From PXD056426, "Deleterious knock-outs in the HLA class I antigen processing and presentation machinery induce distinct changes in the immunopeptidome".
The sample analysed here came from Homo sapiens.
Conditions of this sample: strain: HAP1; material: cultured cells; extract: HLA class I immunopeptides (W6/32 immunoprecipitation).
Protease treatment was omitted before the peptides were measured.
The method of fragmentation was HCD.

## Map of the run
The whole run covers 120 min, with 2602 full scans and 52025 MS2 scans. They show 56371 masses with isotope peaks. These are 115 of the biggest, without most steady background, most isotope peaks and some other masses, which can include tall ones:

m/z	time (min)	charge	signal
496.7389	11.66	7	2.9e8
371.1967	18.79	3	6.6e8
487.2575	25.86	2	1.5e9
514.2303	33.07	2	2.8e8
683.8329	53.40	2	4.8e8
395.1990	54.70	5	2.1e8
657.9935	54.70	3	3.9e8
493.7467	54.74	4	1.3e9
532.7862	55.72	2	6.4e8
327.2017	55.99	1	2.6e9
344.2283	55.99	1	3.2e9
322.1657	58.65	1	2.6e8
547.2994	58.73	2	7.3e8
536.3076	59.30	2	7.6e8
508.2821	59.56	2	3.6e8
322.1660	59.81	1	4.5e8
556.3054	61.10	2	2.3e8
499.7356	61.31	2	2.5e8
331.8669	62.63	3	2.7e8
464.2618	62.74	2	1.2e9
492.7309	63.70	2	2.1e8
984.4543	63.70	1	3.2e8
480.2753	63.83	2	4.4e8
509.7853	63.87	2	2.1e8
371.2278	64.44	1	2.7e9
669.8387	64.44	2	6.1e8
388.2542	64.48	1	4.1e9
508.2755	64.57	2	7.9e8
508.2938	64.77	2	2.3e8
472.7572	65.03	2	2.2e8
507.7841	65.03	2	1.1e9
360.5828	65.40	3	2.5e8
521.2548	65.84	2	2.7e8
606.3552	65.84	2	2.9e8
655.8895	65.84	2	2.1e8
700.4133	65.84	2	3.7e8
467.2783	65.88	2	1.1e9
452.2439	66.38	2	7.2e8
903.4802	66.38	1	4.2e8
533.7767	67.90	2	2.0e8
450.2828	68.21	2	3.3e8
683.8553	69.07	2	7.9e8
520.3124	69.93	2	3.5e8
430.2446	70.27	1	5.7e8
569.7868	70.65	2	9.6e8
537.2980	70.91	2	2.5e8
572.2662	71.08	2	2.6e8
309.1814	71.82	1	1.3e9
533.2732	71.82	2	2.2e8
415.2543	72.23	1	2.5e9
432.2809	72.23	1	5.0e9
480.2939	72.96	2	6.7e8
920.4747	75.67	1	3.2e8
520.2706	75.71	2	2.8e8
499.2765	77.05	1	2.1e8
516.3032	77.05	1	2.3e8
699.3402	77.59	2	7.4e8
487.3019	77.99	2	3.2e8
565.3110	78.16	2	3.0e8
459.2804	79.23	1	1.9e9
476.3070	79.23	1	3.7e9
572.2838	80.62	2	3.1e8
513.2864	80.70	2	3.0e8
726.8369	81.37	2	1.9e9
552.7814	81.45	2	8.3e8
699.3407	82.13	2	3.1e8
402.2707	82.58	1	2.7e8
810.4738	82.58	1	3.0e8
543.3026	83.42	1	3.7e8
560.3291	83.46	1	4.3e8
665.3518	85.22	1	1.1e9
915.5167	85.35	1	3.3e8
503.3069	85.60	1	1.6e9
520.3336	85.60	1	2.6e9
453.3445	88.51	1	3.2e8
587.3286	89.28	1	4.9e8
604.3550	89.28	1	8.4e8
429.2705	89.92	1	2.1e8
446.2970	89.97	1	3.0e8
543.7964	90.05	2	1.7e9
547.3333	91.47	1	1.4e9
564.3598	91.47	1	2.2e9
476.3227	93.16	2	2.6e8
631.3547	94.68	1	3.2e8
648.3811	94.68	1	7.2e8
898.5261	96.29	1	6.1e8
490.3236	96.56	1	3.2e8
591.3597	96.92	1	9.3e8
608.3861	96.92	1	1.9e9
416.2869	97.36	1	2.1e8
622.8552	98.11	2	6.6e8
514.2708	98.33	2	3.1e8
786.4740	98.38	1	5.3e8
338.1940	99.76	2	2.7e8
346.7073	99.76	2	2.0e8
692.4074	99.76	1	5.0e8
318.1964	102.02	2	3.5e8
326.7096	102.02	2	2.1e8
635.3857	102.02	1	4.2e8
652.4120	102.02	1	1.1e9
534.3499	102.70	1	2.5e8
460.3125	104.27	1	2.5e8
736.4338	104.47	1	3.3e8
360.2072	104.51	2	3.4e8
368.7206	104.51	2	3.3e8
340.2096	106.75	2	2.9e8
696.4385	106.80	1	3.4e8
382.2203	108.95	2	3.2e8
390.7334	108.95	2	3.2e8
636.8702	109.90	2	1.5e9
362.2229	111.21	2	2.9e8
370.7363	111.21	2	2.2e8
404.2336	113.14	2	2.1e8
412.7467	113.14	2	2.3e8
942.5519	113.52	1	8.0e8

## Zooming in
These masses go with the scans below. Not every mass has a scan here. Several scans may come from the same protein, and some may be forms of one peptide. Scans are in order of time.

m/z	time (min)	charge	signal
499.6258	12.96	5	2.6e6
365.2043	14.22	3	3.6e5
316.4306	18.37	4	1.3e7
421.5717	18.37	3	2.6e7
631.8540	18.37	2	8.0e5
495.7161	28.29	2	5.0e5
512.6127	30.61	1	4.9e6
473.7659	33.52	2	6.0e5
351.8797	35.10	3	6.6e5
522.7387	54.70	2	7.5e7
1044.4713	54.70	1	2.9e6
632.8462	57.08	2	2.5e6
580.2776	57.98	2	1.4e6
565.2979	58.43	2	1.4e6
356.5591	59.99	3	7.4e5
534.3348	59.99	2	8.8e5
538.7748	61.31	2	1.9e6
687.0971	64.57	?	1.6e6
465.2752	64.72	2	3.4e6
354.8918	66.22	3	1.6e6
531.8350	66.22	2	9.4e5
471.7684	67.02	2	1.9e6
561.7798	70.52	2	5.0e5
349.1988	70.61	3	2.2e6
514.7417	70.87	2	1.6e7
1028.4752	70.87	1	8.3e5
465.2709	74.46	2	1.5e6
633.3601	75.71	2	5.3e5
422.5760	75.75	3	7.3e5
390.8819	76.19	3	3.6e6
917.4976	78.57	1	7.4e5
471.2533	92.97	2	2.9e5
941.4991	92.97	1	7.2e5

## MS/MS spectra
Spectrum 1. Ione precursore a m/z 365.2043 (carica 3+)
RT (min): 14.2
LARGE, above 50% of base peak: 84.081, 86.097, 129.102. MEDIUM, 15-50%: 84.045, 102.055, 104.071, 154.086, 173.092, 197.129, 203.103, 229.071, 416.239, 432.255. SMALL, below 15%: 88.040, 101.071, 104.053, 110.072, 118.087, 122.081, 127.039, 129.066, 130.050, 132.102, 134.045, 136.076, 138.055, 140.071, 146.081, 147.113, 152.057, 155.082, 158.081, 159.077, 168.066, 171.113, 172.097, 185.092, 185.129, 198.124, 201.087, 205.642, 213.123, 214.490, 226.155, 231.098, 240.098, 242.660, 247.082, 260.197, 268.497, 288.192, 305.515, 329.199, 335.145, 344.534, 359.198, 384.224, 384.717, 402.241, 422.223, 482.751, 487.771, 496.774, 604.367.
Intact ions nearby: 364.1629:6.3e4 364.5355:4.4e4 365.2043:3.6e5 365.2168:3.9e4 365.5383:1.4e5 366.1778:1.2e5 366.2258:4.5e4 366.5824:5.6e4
Peaks accounted for: y1 +L = 132.102 | y2 +K = 260.197 | y5 +KES = 604.367 | y7++ +MK = 432.255 | y8++ +E = 496.774 | b2 +TE = 231.098 | y8-H2O++ = 487.771 | a2 = 203.103 | prec-H2O+++ = 359.198 | immonium E-H2O = 84.045 | immonium K-NH3 = 84.081 | immonium L/I = 86.097 | immonium E = 102.055 | immonium M = 104.053
Potential peptides: {"TEMKKESKL": "good, 95%"}

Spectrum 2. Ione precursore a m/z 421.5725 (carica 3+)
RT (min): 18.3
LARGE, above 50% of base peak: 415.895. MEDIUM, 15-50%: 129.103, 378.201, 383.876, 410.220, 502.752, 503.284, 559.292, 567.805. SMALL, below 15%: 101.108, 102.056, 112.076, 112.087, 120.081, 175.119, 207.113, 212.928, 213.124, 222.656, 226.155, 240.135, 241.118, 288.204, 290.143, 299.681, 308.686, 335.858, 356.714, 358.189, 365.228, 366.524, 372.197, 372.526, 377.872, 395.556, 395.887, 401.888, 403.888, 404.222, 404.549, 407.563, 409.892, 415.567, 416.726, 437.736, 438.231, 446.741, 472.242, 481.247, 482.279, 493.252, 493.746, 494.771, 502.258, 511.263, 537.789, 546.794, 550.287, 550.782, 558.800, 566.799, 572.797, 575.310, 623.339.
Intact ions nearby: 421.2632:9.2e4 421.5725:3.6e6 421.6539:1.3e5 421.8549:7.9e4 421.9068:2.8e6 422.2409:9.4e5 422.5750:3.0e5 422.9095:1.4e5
Peaks accounted for: y2 +RL = 288.204 | y3++ +R = 222.656 | y5++ +RE = 365.228 | y7++ +FE = 503.284 | y7+++ = 335.858 | y8++ +E = 567.805 | y5-NH3++ = 356.714 | y7-NH3++ = 494.771 | y8-H2O++ = 558.800 | y8-NH3++ = 559.292 | b2-H2O = 240.135 | b2-NH3 = 241.118 | a1 = 101.108 | prec-H2O+++ = 415.567 | prec-NH3+++ = 415.895 | immonium E = 102.056 | immonium R-NH3 = 112.087 | immonium F = 120.081
Potential peptides: {"KEFERERRL": "firm, 99%"}

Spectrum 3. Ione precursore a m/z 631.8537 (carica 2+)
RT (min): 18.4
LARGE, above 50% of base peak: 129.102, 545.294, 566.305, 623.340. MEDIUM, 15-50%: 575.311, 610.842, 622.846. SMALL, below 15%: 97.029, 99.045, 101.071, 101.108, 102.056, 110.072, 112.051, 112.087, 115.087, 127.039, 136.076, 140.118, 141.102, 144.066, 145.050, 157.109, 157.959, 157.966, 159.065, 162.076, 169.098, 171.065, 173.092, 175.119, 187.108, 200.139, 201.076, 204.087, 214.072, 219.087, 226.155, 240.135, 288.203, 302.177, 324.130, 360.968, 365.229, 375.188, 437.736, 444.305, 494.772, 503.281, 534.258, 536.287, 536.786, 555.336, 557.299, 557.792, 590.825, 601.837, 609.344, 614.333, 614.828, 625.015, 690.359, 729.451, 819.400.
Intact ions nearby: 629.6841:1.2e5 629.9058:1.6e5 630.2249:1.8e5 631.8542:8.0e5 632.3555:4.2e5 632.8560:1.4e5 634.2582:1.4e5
Same neutral mass as scan 2, in a different charge state and at about the same time. The peaks in common include scan 2's y2, y5++ and y7++.
Peaks accounted for: y2 +RL = 288.203 | y3 +R = 444.305 | y5 +RE = 729.451 | y5++ = 365.229 | y7++ +FE = 503.281 | b4 = 534.258 | b5 +R = 690.359 | b6 +E = 819.400 | b8++ +RR = 566.305 | y4-H2O = 555.336 | y7-NH3++ = 494.772 | b2-H2O = 240.135 | b8-H2O++ = 557.299 | b8-NH3++ = 557.792 | a1 = 101.108 | prec-H2O++ = 622.846 | prec-NH3++ = 623.340 | immonium E = 102.056 | immonium R-NH3 = 112.087
Potential peptides: {"KEFERERRL": "firm, 99%"}

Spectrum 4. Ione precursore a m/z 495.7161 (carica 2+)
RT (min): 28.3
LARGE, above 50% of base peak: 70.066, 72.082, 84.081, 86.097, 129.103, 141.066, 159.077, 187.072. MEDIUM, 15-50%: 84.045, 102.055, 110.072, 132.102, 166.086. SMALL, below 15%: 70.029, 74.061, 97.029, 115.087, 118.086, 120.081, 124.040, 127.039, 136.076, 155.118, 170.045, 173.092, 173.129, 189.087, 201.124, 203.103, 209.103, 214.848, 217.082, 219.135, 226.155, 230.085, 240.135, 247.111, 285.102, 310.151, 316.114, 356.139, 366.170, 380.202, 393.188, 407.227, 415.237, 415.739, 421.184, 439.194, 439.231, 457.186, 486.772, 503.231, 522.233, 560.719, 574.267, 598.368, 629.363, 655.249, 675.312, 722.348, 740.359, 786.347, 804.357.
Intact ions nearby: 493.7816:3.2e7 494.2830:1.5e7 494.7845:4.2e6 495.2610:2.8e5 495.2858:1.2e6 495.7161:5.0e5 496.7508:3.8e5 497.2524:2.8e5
Peaks accounted for: y1 +L = 132.102 | y2 +S = 219.135 | y3 +M(+15.99) = 366.170 | y4 +H = 503.231 | y5 +A = 574.267 | y6 +T = 675.312 | y7 +E = 804.357 | b2 +GE = 187.072 | b3 +E = 316.114 | y2-H2O = 201.124 | y4-CH4SO = 439.231 | y7-CH4SO = 740.359 | y7-H2O = 786.347 | a2 = 159.077 | internal TAH = 310.151 | internal AHM(+15.99) = 356.139 | internal ETAH = 439.194 | internal TAHM(+15.99) = 457.186 | immonium T = 74.061 | immonium E-H2O = 84.045 | immonium L/I = 86.097 | immonium E = 102.055 | immonium H = 110.072
Potential peptides: {"GEETAHM(+15.99)SL": "firm, 99%"}

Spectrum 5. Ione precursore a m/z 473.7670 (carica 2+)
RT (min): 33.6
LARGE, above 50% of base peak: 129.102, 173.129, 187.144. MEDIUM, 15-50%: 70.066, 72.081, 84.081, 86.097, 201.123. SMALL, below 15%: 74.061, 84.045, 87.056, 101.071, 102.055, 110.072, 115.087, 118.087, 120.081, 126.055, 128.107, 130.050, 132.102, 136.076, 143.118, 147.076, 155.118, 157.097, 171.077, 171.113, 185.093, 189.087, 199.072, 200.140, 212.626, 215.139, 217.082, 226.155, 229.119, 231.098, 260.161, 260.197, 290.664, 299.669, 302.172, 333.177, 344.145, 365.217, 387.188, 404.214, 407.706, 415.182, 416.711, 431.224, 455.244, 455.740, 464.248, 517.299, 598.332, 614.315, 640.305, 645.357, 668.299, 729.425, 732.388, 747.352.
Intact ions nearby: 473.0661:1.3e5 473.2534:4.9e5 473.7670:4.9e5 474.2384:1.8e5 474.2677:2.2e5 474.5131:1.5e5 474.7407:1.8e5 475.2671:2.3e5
Peaks accounted for: y1 +V = 118.087 | y7 = 732.388 | b2 +TL = 215.139 | b3 +S = 302.172 | b6 +KTN = 645.357 | a1 = 74.061 | a2 = 187.144 | internal SKTN = 431.224 | immonium P = 70.066 | immonium V = 72.081 | immonium K-NH3 = 84.081 | immonium L/I = 86.097 | immonium N = 87.056
Potential peptides: {"TLSKTNPSV": "speculative, 35%", "anything else": "fair, 65%"}

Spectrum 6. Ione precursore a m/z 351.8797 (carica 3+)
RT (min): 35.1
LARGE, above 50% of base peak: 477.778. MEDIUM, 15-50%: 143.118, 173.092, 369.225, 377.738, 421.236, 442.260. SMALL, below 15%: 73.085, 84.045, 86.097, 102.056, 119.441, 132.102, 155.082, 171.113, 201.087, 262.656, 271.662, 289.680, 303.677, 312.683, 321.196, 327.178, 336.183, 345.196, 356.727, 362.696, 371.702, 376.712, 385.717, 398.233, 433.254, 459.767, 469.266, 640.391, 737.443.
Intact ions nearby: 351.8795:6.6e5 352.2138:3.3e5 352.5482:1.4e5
Peaks accounted for: y1 +L = 132.102 | y6++ = 377.738 | y7++ +E = 442.260 | y8++ +A = 477.778 | b2 +VA = 171.113 | y5-NH3 = 640.391 | y6-NH3 = 737.443 | y6-NH3++ = 369.225 | y7-H2O++ = 433.254 | y8-NH3++ = 469.266 | a2 = 143.118 | internal AE-CO = 173.092 | internal AE = 201.087 | immonium E-H2O = 84.045 | immonium L/I = 86.097 | immonium E = 102.056
Potential peptides: {"VAEPNRRVL": "firm, 99%"}

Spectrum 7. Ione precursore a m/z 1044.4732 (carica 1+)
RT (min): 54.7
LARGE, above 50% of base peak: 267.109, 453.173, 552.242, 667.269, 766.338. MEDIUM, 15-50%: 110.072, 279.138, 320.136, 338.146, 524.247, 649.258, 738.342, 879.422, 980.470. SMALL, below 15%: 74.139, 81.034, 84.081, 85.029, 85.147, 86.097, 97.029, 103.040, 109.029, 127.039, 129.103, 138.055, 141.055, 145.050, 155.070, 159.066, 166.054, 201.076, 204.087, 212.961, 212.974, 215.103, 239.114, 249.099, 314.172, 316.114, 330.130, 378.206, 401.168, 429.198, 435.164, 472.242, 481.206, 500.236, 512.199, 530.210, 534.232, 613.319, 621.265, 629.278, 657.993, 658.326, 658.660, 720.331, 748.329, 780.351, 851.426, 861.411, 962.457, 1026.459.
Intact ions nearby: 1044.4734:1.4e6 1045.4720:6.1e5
Peaks accounted for: y1 +M(+15.99) = 166.054 | y2 +L = 279.138 | y3 +V = 378.206 | b2 +HE = 267.109 | b3 +A = 338.146 | b4 +D = 453.173 | b5 +V = 552.242 | b6 +D = 667.269 | b7 +V = 766.338 | b8 +L = 879.422 | b4-H2O = 435.164 | b5-H2O = 534.232 | b6-H2O = 649.258 | b7-H2O = 748.329 | b8-H2O = 861.411 | a2 = 239.114 | a5 = 524.247 | a7 = 738.342 | a8 = 851.426 | prec-CH4SO = 980.470 | prec-H2O = 1026.459 | internal DV = 215.103 | internal VDV = 314.172 | internal EAD = 316.114 | internal DVD = 330.130 | internal ADVD = 401.168 | internal DVDV = 429.198 | immonium L/I = 86.097 | immonium H = 110.072
Potential peptides: {"HEADVDVLM(+15.99)": "firm, 99%"}

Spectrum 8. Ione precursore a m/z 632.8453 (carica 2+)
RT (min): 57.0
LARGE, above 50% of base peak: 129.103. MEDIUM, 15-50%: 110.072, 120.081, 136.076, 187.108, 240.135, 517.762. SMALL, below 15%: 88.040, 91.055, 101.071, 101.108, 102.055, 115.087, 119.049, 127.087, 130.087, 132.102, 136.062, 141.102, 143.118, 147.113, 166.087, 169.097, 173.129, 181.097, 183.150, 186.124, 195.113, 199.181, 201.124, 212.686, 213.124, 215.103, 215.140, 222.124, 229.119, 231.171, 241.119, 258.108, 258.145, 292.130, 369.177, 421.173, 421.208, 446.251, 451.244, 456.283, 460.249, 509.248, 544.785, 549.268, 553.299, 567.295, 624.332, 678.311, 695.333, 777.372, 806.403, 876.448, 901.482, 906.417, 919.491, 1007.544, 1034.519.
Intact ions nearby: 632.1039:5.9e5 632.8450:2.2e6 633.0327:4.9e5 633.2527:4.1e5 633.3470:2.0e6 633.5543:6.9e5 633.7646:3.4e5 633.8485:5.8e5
Peaks accounted for: y1 +L = 132.102 | y2 +V = 231.171 | y8 = 1007.544 | b2 +KE = 258.145 | b3 +Y = 421.208 | b4 +Q = 549.268 | b5 +E = 678.311 | b6 +K = 806.403 | b7 +I = 919.491 | b7++ = 460.249 | b8 +D = 1034.519 | b8++ = 517.762 | b9++ +V = 567.295 | b2-H2O = 240.135 | b2-NH3 = 241.119 | b7-H2O = 901.482 | b7-H2O++ = 451.244 | b8-NH3++ = 509.248 | a1 = 101.108 | prec-NH3++ = 624.332 | internal EYQ = 421.173 | internal KIDV = 456.283 | immonium D = 88.040 | immonium Q = 101.071 | immonium E = 102.055 | immonium Y = 136.076
Potential peptides: {"KEYQEKIDVL": "firm, 99%"}

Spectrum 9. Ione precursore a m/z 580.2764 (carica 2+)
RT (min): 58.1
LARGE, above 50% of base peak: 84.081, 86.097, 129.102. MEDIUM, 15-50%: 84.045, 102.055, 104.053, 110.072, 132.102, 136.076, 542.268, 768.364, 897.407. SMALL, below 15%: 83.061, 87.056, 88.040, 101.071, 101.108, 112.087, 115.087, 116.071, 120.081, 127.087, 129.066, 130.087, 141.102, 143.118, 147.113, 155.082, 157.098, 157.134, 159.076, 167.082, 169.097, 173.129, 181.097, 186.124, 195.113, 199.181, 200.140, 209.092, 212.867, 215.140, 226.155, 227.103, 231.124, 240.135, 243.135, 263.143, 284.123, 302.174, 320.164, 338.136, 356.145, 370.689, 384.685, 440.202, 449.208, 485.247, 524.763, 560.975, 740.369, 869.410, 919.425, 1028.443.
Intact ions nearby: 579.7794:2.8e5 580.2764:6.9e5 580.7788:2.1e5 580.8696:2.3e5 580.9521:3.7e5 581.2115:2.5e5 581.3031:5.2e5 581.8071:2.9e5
Peaks accounted for: y1 +L = 132.102 | y2 +M = 263.143 | b5 = 485.247 | b6 +G = 542.268 | b7++ +P = 320.164 | b8 +E = 768.364 | b8++ = 384.685 | b9 +E = 897.407 | b9++ = 449.208 | b10 +M = 1028.443 | b9-H2O++ = 440.202 | a8 = 740.369 | a9 = 869.410 | internal GPE = 284.123 | internal PEE-H2O = 338.136 | internal PEE = 356.145 | immonium E-H2O = 84.045 | immonium L/I = 86.097 | immonium E = 102.055 | immonium M = 104.053 | immonium R-NH3 = 112.087
Potential peptides: {"REAGAGPEEML": "firm, 99%"}

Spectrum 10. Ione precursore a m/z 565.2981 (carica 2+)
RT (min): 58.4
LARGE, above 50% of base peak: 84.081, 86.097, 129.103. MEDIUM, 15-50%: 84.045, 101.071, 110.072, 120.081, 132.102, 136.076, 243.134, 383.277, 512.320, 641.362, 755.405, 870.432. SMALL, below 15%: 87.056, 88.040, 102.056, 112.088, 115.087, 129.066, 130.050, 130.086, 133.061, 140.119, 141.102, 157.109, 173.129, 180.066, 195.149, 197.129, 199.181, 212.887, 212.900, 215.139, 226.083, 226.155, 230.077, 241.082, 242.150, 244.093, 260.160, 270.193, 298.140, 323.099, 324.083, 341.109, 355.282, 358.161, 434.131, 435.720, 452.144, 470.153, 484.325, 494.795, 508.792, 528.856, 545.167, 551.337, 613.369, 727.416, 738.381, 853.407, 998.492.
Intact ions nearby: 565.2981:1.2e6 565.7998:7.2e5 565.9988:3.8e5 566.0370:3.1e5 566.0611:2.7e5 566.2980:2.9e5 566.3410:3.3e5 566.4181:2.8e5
Peaks accounted for: y1 +L = 132.102 | y2 +Q = 260.160 | b2 +RL = 270.193 | b3 +L = 383.277 | b4 +E = 512.320 | b5 +E = 641.362 | b6 +N = 755.405 | b7 +D = 870.432 | b7++ = 435.720 | b8 +Q = 998.492 | y2-H2O = 242.150 | y2-NH3 = 243.134 | y3-NH3 = 358.161 | b6-NH3 = 738.381 | b7-NH3 = 853.407 | a3 = 355.282 | a4 = 484.325 | a5 = 613.369 | a6 = 727.416 | immonium E-H2O = 84.045 | immonium L/I = 86.097 | immonium N = 87.056 | immonium D = 88.040 | immonium Q = 101.071 | immonium E = 102.056 | immonium R-NH3 = 112.088
Potential peptides: {"RLLEENDQL": "firm, 99%"}

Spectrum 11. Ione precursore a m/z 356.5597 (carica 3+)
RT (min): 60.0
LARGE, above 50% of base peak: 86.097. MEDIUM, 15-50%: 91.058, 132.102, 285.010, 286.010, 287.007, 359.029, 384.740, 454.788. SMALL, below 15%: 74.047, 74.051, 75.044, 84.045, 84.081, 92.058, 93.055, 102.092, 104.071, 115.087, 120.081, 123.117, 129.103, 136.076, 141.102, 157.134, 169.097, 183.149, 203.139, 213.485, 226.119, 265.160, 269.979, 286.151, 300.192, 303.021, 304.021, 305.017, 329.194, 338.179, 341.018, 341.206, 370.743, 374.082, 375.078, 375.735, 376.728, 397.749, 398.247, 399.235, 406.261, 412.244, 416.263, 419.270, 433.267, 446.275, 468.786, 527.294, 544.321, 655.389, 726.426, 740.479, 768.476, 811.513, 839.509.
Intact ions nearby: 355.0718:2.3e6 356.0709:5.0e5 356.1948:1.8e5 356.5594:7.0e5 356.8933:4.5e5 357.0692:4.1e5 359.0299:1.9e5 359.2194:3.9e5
Peaks accounted for: y1 +L = 132.102 | y2 +A = 203.139 | y3 +P = 300.192 | b2 +RE = 286.151 | b3 +L = 399.235 | b4 +Q = 527.294 | b5 +K = 655.389 | b6 +L = 768.476 | b6++ = 384.740 | b7++ +P = 433.267 | b8++ +A = 468.786 | b6-H2O++ = 375.735 | a6 = 740.479 | immonium E-H2O = 84.045 | immonium K-NH3 = 84.081 | immonium L/I = 86.097
Potential peptides: {"RELQKLPAL": "firm, 99%"}

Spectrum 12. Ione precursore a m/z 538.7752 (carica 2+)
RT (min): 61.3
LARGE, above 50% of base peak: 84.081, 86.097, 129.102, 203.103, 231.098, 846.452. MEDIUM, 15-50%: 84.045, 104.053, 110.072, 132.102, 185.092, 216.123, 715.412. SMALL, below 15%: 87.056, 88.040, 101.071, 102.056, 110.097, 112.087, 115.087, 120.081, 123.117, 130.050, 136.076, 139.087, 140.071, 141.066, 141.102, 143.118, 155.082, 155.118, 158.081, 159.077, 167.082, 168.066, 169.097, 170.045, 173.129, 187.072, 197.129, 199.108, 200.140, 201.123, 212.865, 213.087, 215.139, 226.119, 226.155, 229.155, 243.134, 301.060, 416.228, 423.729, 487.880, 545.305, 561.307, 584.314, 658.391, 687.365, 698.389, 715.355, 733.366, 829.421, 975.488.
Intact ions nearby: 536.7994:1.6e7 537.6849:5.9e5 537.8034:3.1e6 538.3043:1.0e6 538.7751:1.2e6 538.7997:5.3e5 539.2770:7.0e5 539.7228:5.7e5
Peaks accounted for: y1 +L = 132.102 | y4 +REQ = 545.305 | y5 +L = 658.391 | y6 +G = 715.412 | y7 +M = 846.452 | y7++ = 423.729 | y8 +E = 975.488 | b2 +TE = 231.098 | y2-NH3 = 243.134 | y6-NH3 = 698.389 | y7-NH3 = 829.421 | b2-H2O = 213.087 | a2 = 203.103 | immonium E-H2O = 84.045 | immonium L/I = 86.097 | immonium Q = 101.071 | immonium E = 102.056 | immonium M = 104.053 | immonium R-NH3 = 112.087
Potential peptides: {"TEMGLREQL": "firm, 99%"}

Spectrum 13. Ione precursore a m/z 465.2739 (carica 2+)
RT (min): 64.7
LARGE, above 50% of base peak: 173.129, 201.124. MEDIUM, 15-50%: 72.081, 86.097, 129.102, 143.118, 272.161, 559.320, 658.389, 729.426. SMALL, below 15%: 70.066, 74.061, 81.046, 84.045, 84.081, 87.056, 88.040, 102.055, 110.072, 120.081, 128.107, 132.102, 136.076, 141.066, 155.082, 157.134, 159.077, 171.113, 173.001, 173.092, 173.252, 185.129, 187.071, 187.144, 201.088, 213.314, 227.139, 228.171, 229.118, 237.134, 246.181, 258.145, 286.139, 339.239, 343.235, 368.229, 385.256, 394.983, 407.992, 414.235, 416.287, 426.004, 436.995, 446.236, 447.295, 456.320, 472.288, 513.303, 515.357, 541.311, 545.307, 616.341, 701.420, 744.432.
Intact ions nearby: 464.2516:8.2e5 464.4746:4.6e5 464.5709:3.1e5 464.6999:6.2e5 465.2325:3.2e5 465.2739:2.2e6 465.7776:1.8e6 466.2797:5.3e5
Peaks accounted for: y1 +L = 132.102 | y3 +PR = 385.256 | y4 +S = 472.288 | y5 +S = 559.320 | y6 +V = 658.389 | y7 +A = 729.426 | b2 +SL = 201.124 | b3 +A = 272.161 | y3-NH3 = 368.229 | y5-H2O = 541.311 | a2 = 173.129 | internal AV-CO = 143.118 | internal LA-CO = 157.134 | internal AV = 171.113 | internal LA = 185.129 | internal AVS = 258.145 | immonium P = 70.066 | immonium V = 72.081 | immonium L/I = 86.097
Potential peptides: {"SLAVSSPRL": "firm, 99%"}

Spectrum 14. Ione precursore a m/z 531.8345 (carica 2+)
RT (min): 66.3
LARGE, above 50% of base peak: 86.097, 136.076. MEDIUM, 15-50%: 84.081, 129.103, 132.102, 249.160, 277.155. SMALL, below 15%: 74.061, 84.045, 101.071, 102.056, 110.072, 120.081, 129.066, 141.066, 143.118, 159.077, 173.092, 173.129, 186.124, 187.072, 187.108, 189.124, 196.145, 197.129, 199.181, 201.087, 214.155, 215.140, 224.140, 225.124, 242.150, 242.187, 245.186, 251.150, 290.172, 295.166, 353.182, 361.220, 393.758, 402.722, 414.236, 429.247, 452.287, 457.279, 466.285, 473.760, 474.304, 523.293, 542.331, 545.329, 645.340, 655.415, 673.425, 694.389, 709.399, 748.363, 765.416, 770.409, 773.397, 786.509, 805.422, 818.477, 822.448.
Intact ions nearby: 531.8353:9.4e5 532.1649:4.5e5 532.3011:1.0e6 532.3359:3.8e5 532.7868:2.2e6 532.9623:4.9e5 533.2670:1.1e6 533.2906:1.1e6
Peaks accounted for: y1 +I = 132.102 | y2 +L = 245.186 | y5 +DGK = 545.329 | y6 +K = 673.425 | y7 +I = 786.509 | y7++ = 393.758 | b2 +YL = 277.155 | b7 = 818.477 | b8++ +L = 466.285 | y6-H2O = 655.415 | b8-H2O++ = 457.279 | a2 = 249.160 | internal GK = 186.124 | internal IK = 242.187 | internal IKDG = 414.236 | internal KDGK = 429.247 | immonium K-NH3 = 84.081 | immonium L/I = 86.097 | immonium Y = 136.076
Potential peptides: {"YLIKDGKLI": "firm, 99%"}

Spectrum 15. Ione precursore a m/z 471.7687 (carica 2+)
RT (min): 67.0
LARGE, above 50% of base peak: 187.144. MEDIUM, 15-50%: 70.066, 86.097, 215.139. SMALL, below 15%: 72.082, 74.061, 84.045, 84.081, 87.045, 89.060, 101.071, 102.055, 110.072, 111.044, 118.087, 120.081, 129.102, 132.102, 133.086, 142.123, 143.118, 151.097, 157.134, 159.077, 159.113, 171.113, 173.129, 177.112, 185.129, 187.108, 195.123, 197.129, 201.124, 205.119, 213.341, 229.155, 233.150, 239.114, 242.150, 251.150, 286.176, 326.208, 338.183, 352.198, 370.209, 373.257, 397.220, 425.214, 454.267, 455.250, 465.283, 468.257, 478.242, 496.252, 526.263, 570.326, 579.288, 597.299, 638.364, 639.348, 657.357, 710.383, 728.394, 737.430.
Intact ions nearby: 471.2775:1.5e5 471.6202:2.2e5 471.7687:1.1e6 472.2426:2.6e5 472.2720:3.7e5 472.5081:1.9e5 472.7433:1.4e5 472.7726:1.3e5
Peaks accounted for: y1 +L = 132.102 | y2 +T = 233.150 | y3 +H = 370.209 | y4++ +L = 242.150 | y5 +S = 570.326 | y6 +S = 657.357 | y7 +A = 728.394 | b2 +TL = 215.139 | b3 +A = 286.176 | b7 = 710.383 | y3-H2O = 352.198 | y4-H2O = 465.283 | y6-H2O = 639.348 | b2-H2O = 197.129 | a1 = 74.061 | a2 = 187.144 | internal LA-CO = 157.134 | internal AS = 159.077 | internal SL-CO = 173.129 | internal LA = 185.129 | internal SL = 201.124 | internal HT = 239.114 | internal LH = 251.150 | internal SLH = 338.183 | internal SSLH = 425.214 | immonium L/I = 86.097 | immonium H = 110.072
Potential peptides: {"TLASSLHTL": "firm, 99%"}

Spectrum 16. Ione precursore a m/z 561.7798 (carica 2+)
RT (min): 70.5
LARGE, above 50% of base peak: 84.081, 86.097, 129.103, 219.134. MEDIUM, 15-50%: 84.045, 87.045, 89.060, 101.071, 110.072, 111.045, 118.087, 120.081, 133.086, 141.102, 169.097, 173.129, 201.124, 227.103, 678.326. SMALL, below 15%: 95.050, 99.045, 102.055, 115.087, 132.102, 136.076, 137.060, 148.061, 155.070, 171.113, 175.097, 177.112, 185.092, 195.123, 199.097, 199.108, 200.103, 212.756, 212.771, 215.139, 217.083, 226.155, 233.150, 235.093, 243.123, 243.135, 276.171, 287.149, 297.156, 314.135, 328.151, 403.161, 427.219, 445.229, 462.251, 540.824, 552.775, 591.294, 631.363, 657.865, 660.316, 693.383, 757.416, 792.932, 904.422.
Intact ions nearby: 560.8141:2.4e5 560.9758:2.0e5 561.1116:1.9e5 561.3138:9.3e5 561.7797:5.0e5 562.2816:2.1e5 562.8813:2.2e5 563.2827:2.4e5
Peaks accounted for: y1 +V = 118.087 | y2 +T = 219.134 | y4 +PE = 445.229 | b2 +KF = 276.171 | b3 +W = 462.251 | b4 +E = 591.294 | b5 +S = 678.326 | b7 +PE = 904.422 | y2-H2O = 201.124 | y4-H2O = 427.219 | b5-H2O = 660.316 | prec-H2O++ = 552.775 | internal ESP = 314.135 | internal PET = 328.151 | internal WES = 403.161 | immonium E-H2O = 84.045 | immonium K-NH3 = 84.081 | immonium E = 102.055 | immonium F = 120.081
Potential peptides: {"KFWESPETV": "firm, 99%"}

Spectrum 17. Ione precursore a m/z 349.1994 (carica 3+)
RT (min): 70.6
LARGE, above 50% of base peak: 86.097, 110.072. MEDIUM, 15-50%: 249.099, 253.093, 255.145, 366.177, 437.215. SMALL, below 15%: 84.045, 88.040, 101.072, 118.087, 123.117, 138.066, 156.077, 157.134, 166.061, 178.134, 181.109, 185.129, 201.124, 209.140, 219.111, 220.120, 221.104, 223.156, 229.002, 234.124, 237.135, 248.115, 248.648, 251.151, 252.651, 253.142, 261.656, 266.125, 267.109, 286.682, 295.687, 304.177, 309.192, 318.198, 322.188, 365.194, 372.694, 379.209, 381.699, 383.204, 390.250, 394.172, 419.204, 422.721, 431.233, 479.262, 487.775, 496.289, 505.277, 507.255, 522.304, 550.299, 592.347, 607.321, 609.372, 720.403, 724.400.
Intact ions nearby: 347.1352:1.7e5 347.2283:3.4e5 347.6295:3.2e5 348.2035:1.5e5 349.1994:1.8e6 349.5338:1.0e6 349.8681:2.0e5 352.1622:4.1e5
Peaks accounted for: y1 +V = 118.087 | y2 +H = 255.145 | y3 +Q = 383.204 | y4 +L = 496.289 | y4++ = 248.648 | y5 +L = 609.372 | y6 +D = 724.400 | y7++ +H = 431.233 | y8++ +L = 487.775 | b2 +AL = 185.129 | b3 +H = 322.188 | b4 +D = 437.215 | b4++ = 219.111 | b5 +L = 550.299 | y2-H2O = 237.135 | y3-H2O = 365.194 | y3-NH3 = 366.177 | y4-NH3 = 479.262 | y5-NH3 = 592.347 | y7-NH3++ = 422.721 | b3-H2O = 304.177 | b4-H2O = 419.204 | a2 = 157.134 | a5 = 522.304 | internal LH-CO = 223.156 | internal LH = 251.151 | internal HD = 253.093 | internal QH = 266.125 | internal LQH = 379.209 | immonium Q-NH3 = 84.045 | immonium L/I = 86.097 | immonium D = 88.040 | immonium Q = 101.072 | immonium H = 110.072
Potential peptides: {"ALHDLLQHV": "firm, 99%"}

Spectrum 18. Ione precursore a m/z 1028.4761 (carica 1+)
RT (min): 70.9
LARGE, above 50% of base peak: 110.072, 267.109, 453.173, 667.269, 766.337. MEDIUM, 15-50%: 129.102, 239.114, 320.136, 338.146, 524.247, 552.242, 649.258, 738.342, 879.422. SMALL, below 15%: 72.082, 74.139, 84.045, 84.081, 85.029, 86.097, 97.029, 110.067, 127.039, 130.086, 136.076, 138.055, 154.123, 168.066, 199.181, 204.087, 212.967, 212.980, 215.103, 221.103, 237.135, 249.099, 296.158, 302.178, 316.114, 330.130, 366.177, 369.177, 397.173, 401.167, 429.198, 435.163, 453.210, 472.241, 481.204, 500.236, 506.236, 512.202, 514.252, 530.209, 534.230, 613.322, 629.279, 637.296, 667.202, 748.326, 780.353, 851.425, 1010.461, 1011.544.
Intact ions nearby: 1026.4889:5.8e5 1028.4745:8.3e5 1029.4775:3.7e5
Relative to scan 7, this peptide measures about 16.00 Da lighter. The peaks in common include scan 7's b2, b3, b4, b5, b6, b7 and b8.
Peaks accounted for: b2 +HE = 267.109 | b3 +A = 338.146 | b4 +D = 453.173 | b5 +V = 552.242 | b6 +D = 667.269 | b7 +V = 766.337 | b8 +L = 879.422 | b4-H2O = 435.163 | b5-H2O = 534.230 | b6-H2O = 649.258 | b7-H2O = 748.326 | a2 = 239.114 | a5 = 524.247 | a7 = 738.342 | a8 = 851.425 | prec-H2O = 1010.461 | internal DV = 215.103 | internal EAD = 316.114 | internal DVD = 330.130 | internal ADVD = 401.167 | internal DVDV = 429.198 | immonium V = 72.082 | immonium E-H2O = 84.045 | immonium L/I = 86.097 | immonium H = 110.072
Potential peptides: {"HEADVDVLM": "firm, 99%"}

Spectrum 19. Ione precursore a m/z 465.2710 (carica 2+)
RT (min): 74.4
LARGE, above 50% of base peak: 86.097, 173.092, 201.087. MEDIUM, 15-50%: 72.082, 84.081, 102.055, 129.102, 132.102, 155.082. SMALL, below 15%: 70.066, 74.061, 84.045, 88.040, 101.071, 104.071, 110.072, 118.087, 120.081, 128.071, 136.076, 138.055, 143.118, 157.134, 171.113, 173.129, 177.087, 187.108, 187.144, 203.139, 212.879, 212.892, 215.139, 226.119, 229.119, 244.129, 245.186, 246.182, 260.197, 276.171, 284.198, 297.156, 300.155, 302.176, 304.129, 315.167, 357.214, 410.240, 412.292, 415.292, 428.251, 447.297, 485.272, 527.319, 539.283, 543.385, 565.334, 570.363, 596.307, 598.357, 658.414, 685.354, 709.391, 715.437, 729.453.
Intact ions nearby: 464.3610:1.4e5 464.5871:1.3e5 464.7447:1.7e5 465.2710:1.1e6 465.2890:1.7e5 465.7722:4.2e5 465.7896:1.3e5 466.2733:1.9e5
Peaks accounted for: y1 +L = 132.102 | y2 +L = 245.186 | y4 +IG = 415.292 | y5 +K = 543.385 | y6 +D = 658.414 | y7 +A = 729.453 | b2 +AE = 201.087 | b7 = 685.354 | y3-H2O = 284.198 | a2 = 173.092 | a3 = 244.129 | internal IG-CO = 143.118 | internal IG = 171.113 | internal ADK = 315.167 | internal DKI = 357.214 | internal KIGL = 412.292 | internal ADKI = 428.251 | immonium E-H2O = 84.045 | immonium K-NH3 = 84.081 | immonium L/I = 86.097 | immonium D = 88.040 | immonium E = 102.055
Potential peptides: {"AEADKIGLL": "firm, 98%"}

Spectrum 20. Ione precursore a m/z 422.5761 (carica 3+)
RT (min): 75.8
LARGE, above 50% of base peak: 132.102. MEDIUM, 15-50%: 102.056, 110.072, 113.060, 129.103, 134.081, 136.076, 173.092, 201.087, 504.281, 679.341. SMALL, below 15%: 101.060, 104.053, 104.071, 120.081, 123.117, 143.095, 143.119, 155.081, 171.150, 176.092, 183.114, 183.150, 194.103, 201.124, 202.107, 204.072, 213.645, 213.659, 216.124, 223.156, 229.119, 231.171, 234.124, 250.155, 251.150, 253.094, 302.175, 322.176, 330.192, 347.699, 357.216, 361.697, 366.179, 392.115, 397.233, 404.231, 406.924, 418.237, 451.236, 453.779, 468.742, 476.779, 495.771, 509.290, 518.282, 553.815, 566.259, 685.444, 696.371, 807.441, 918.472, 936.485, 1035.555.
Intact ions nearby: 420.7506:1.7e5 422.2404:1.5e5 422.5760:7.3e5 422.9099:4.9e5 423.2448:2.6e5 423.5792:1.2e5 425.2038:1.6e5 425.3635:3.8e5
Peaks accounted for: y1 +L = 132.102 | y2 +V = 231.171 | y8++ = 476.779 | b2 +AE = 201.087 | b4 +LH = 451.236 | b5 +D = 566.259 | b6 +L = 679.341 | b7 +K = 807.441 | b8 +E = 936.485 | b8++ = 468.742 | b9 +V = 1035.555 | b9++ = 518.282 | b8-H2O = 918.472 | a2 = 173.092 | internal DLK = 357.216 | internal LHD = 366.179 | immonium E = 102.056 | immonium H = 110.072
Potential peptides: {"AELHDLKEVVL": "firm, 99%"}

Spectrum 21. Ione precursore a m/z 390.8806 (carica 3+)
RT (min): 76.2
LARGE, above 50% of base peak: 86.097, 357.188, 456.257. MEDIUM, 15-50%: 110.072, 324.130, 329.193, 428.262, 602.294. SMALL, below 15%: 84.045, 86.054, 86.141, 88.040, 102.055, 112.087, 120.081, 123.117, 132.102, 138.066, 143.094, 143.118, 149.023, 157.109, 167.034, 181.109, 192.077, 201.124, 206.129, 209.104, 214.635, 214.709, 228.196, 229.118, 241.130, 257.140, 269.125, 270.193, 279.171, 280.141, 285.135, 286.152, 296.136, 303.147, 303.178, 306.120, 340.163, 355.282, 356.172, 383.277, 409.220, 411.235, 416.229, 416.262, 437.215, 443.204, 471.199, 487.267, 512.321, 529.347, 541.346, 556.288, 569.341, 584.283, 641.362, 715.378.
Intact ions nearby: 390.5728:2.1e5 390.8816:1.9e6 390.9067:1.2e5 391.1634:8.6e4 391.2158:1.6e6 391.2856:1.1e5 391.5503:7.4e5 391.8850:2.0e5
Peaks accounted for: y1 +L = 132.102 | y2 +F = 279.171 | y3 +H = 416.229 | y4 +A = 487.267 | y5 +D = 602.294 | y6 +L = 715.378 | b2 +RE = 286.152 | b3 +A = 357.188 | b4 +V = 456.257 | b5 +L = 569.341 | y5-H2O = 584.283 | b2-NH3 = 269.125 | b3-NH3 = 340.163 | a3 = 329.193 | a4 = 428.262 | a5 = 541.346 | internal AH-CO = 181.109 | internal LD-CO = 201.124 | internal AH = 209.104 | internal LD = 229.118 | internal HF-CO = 257.140 | internal HF = 285.135 | internal DAH = 324.130 | internal AHF = 356.172 | internal LDAH = 437.215 | internal DAHF = 471.199 | immonium E-H2O = 84.045 | immonium L/I = 86.097 | immonium D = 88.040 | immonium E = 102.055 | immonium H = 110.072 | immonium R-NH3 = 112.087 | immonium F = 120.081
Potential peptides: {"REAVLDAHFL": "firm, 99%"}

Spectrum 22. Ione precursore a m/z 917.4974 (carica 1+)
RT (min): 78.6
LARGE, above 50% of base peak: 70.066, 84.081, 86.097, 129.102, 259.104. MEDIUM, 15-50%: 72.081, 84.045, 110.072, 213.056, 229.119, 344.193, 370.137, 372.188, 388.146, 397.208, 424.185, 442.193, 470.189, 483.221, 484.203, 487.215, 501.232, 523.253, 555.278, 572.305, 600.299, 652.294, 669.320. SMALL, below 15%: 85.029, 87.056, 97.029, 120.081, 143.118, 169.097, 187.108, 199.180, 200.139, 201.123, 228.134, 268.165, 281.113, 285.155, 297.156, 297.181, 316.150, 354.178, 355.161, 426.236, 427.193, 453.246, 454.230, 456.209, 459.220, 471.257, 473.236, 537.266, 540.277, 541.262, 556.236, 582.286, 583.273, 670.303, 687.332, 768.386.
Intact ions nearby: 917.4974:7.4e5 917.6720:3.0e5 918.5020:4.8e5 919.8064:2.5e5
Peaks accounted for: b2 +VE = 229.119 | b3 +S = 316.150 | b5 +GN = 487.215 | b6 +I = 600.299 | b7 +S = 687.332 | b4-H2O = 355.161 | b5-NH3 = 470.189 | b6-H2O = 582.286 | b6-NH3 = 583.273 | b7-H2O = 669.320 | b7-NH3 = 670.303 | b8-H2O = 768.386 | a2 = 201.123 | a5 = 459.220 | a6 = 572.305 | internal SGN = 259.104 | internal GNI = 285.155 | internal SGNI = 372.188 | internal ESGN = 388.146 | immonium V = 72.081 | immonium E-H2O = 84.045 | immonium L/I = 86.097 | immonium N = 87.056
Potential peptides: {"VESGNISVL": "fair, 70%", "KENDLSVL": "speculative, 25%"}
More than one peptide fits the precursor and some of the fragments.

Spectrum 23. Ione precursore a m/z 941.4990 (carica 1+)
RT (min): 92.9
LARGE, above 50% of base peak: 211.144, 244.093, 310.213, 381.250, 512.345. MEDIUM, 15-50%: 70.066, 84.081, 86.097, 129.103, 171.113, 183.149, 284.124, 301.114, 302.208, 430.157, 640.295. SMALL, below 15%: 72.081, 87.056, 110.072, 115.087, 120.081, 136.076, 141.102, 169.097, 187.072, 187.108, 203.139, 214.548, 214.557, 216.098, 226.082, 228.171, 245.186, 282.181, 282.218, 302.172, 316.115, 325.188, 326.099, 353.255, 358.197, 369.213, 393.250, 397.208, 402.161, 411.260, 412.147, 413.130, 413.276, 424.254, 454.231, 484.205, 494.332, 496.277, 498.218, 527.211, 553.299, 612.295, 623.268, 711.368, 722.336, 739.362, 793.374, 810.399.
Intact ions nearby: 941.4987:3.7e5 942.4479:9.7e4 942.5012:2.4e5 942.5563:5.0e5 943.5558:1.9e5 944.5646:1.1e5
Peaks accounted for: y2 +AL = 203.139 | y3 +V = 302.208 | y5 +PL = 512.345 | b2 +NE = 244.093 | b3 +G = 301.114 | b4 +E = 430.157 | b5 +P = 527.211 | b6 +L = 640.295 | b7 +V = 739.362 | b8 +A = 810.399 | b4-H2O = 412.147 | b4-NH3 = 413.130 | b6-NH3 = 623.268 | b7-NH3 = 722.336 | b8-NH3 = 793.374 | a1 = 87.056 | a2 = 216.098 | a4 = 402.161 | a6 = 612.295 | a7 = 711.368 | internal VA = 171.113 | internal PL-CO = 183.149 | internal EG = 187.072 | internal PL = 211.144 | internal GEP = 284.124 | internal PLV = 310.213 | internal EGE = 316.115 | internal PLVA = 381.250 | internal GEPL = 397.208 | immonium P = 70.066 | immonium V = 72.081 | immonium L/I = 86.097
Potential peptides: {"NEGEPLVAL": "firm, 99%"}

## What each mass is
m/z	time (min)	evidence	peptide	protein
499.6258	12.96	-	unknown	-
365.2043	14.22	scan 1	TEMKKESKL	RFC1
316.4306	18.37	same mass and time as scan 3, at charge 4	KEFERERRL	NDUFB7
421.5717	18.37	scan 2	KEFERERRL	NDUFB7
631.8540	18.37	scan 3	KEFERERRL	NDUFB7
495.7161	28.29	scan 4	GEETAHM(+15.99)SL	RFC1
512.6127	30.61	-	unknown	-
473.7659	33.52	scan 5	TLSKTNPSV (only a guess)	GEMIN4, if the peptide is right
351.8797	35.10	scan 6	VAEPNRRVL	LRRC41
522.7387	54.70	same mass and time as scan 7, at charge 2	HEADVDVLM(+15.99)	FAM199X
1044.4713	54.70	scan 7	HEADVDVLM(+15.99)	FAM199X
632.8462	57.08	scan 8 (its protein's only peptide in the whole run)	KEYQEKIDVL	LRRCC1 (rests on one peptide)
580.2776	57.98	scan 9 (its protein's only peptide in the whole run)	REAGAGPEEML	BCL9 (rests on one peptide)
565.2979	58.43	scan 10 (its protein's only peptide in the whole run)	RLLEENDQL	SS18L2 (rests on one peptide)
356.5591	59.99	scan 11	RELQKLPAL	PPP2R5D
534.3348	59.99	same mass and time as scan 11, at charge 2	RELQKLPAL	PPP2R5D
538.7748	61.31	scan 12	TEMGLREQL	FAM199X
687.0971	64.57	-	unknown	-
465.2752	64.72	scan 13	SLAVSSPRL	APEH
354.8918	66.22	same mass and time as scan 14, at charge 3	YLIKDGKLI	RPL3
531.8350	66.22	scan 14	YLIKDGKLI	RPL3
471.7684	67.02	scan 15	TLASSLHTL	LRRC41
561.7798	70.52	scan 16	KFWESPETV	SMARCC1
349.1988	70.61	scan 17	ALHDLLQHV	TLN2
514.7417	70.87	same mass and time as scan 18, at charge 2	HEADVDVLM	FAM199X
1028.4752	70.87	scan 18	HEADVDVLM	FAM199X
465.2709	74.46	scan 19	AEADKIGLL	OMA1
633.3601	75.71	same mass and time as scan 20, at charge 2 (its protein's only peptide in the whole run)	AELHDLKEVVL	PALD1 (rests on one peptide)
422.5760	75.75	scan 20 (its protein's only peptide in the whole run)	AELHDLKEVVL	PALD1 (rests on one peptide)
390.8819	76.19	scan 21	REAVLDAHFL	NSMCE4A
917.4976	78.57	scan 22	VESGNISVL (uncertain)	APEH, if the peptide is right
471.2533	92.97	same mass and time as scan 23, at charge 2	NEGEPLVAL	ETFDH
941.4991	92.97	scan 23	NEGEPLVAL	ETFDH

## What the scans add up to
- Scans 1 and 4: 2 peptides of Replication factor C subunit 1 (RFC1, P35251). These scans cover residues 495-503 and 859-867 of its 1148 residues.
- Scans 6 and 15: 2 peptides of Leucine-rich repeat-containing protein 41 (LRRC41, Q15345). These scans cover residues 180-188 and 190-198 of its 812 residues.
- Scans 7, 12 and 18: 2 peptides of Protein FAM199X (FAM199X, Q6PEV8). These scans cover residues 202-210 and 380-388 of its 388 residues.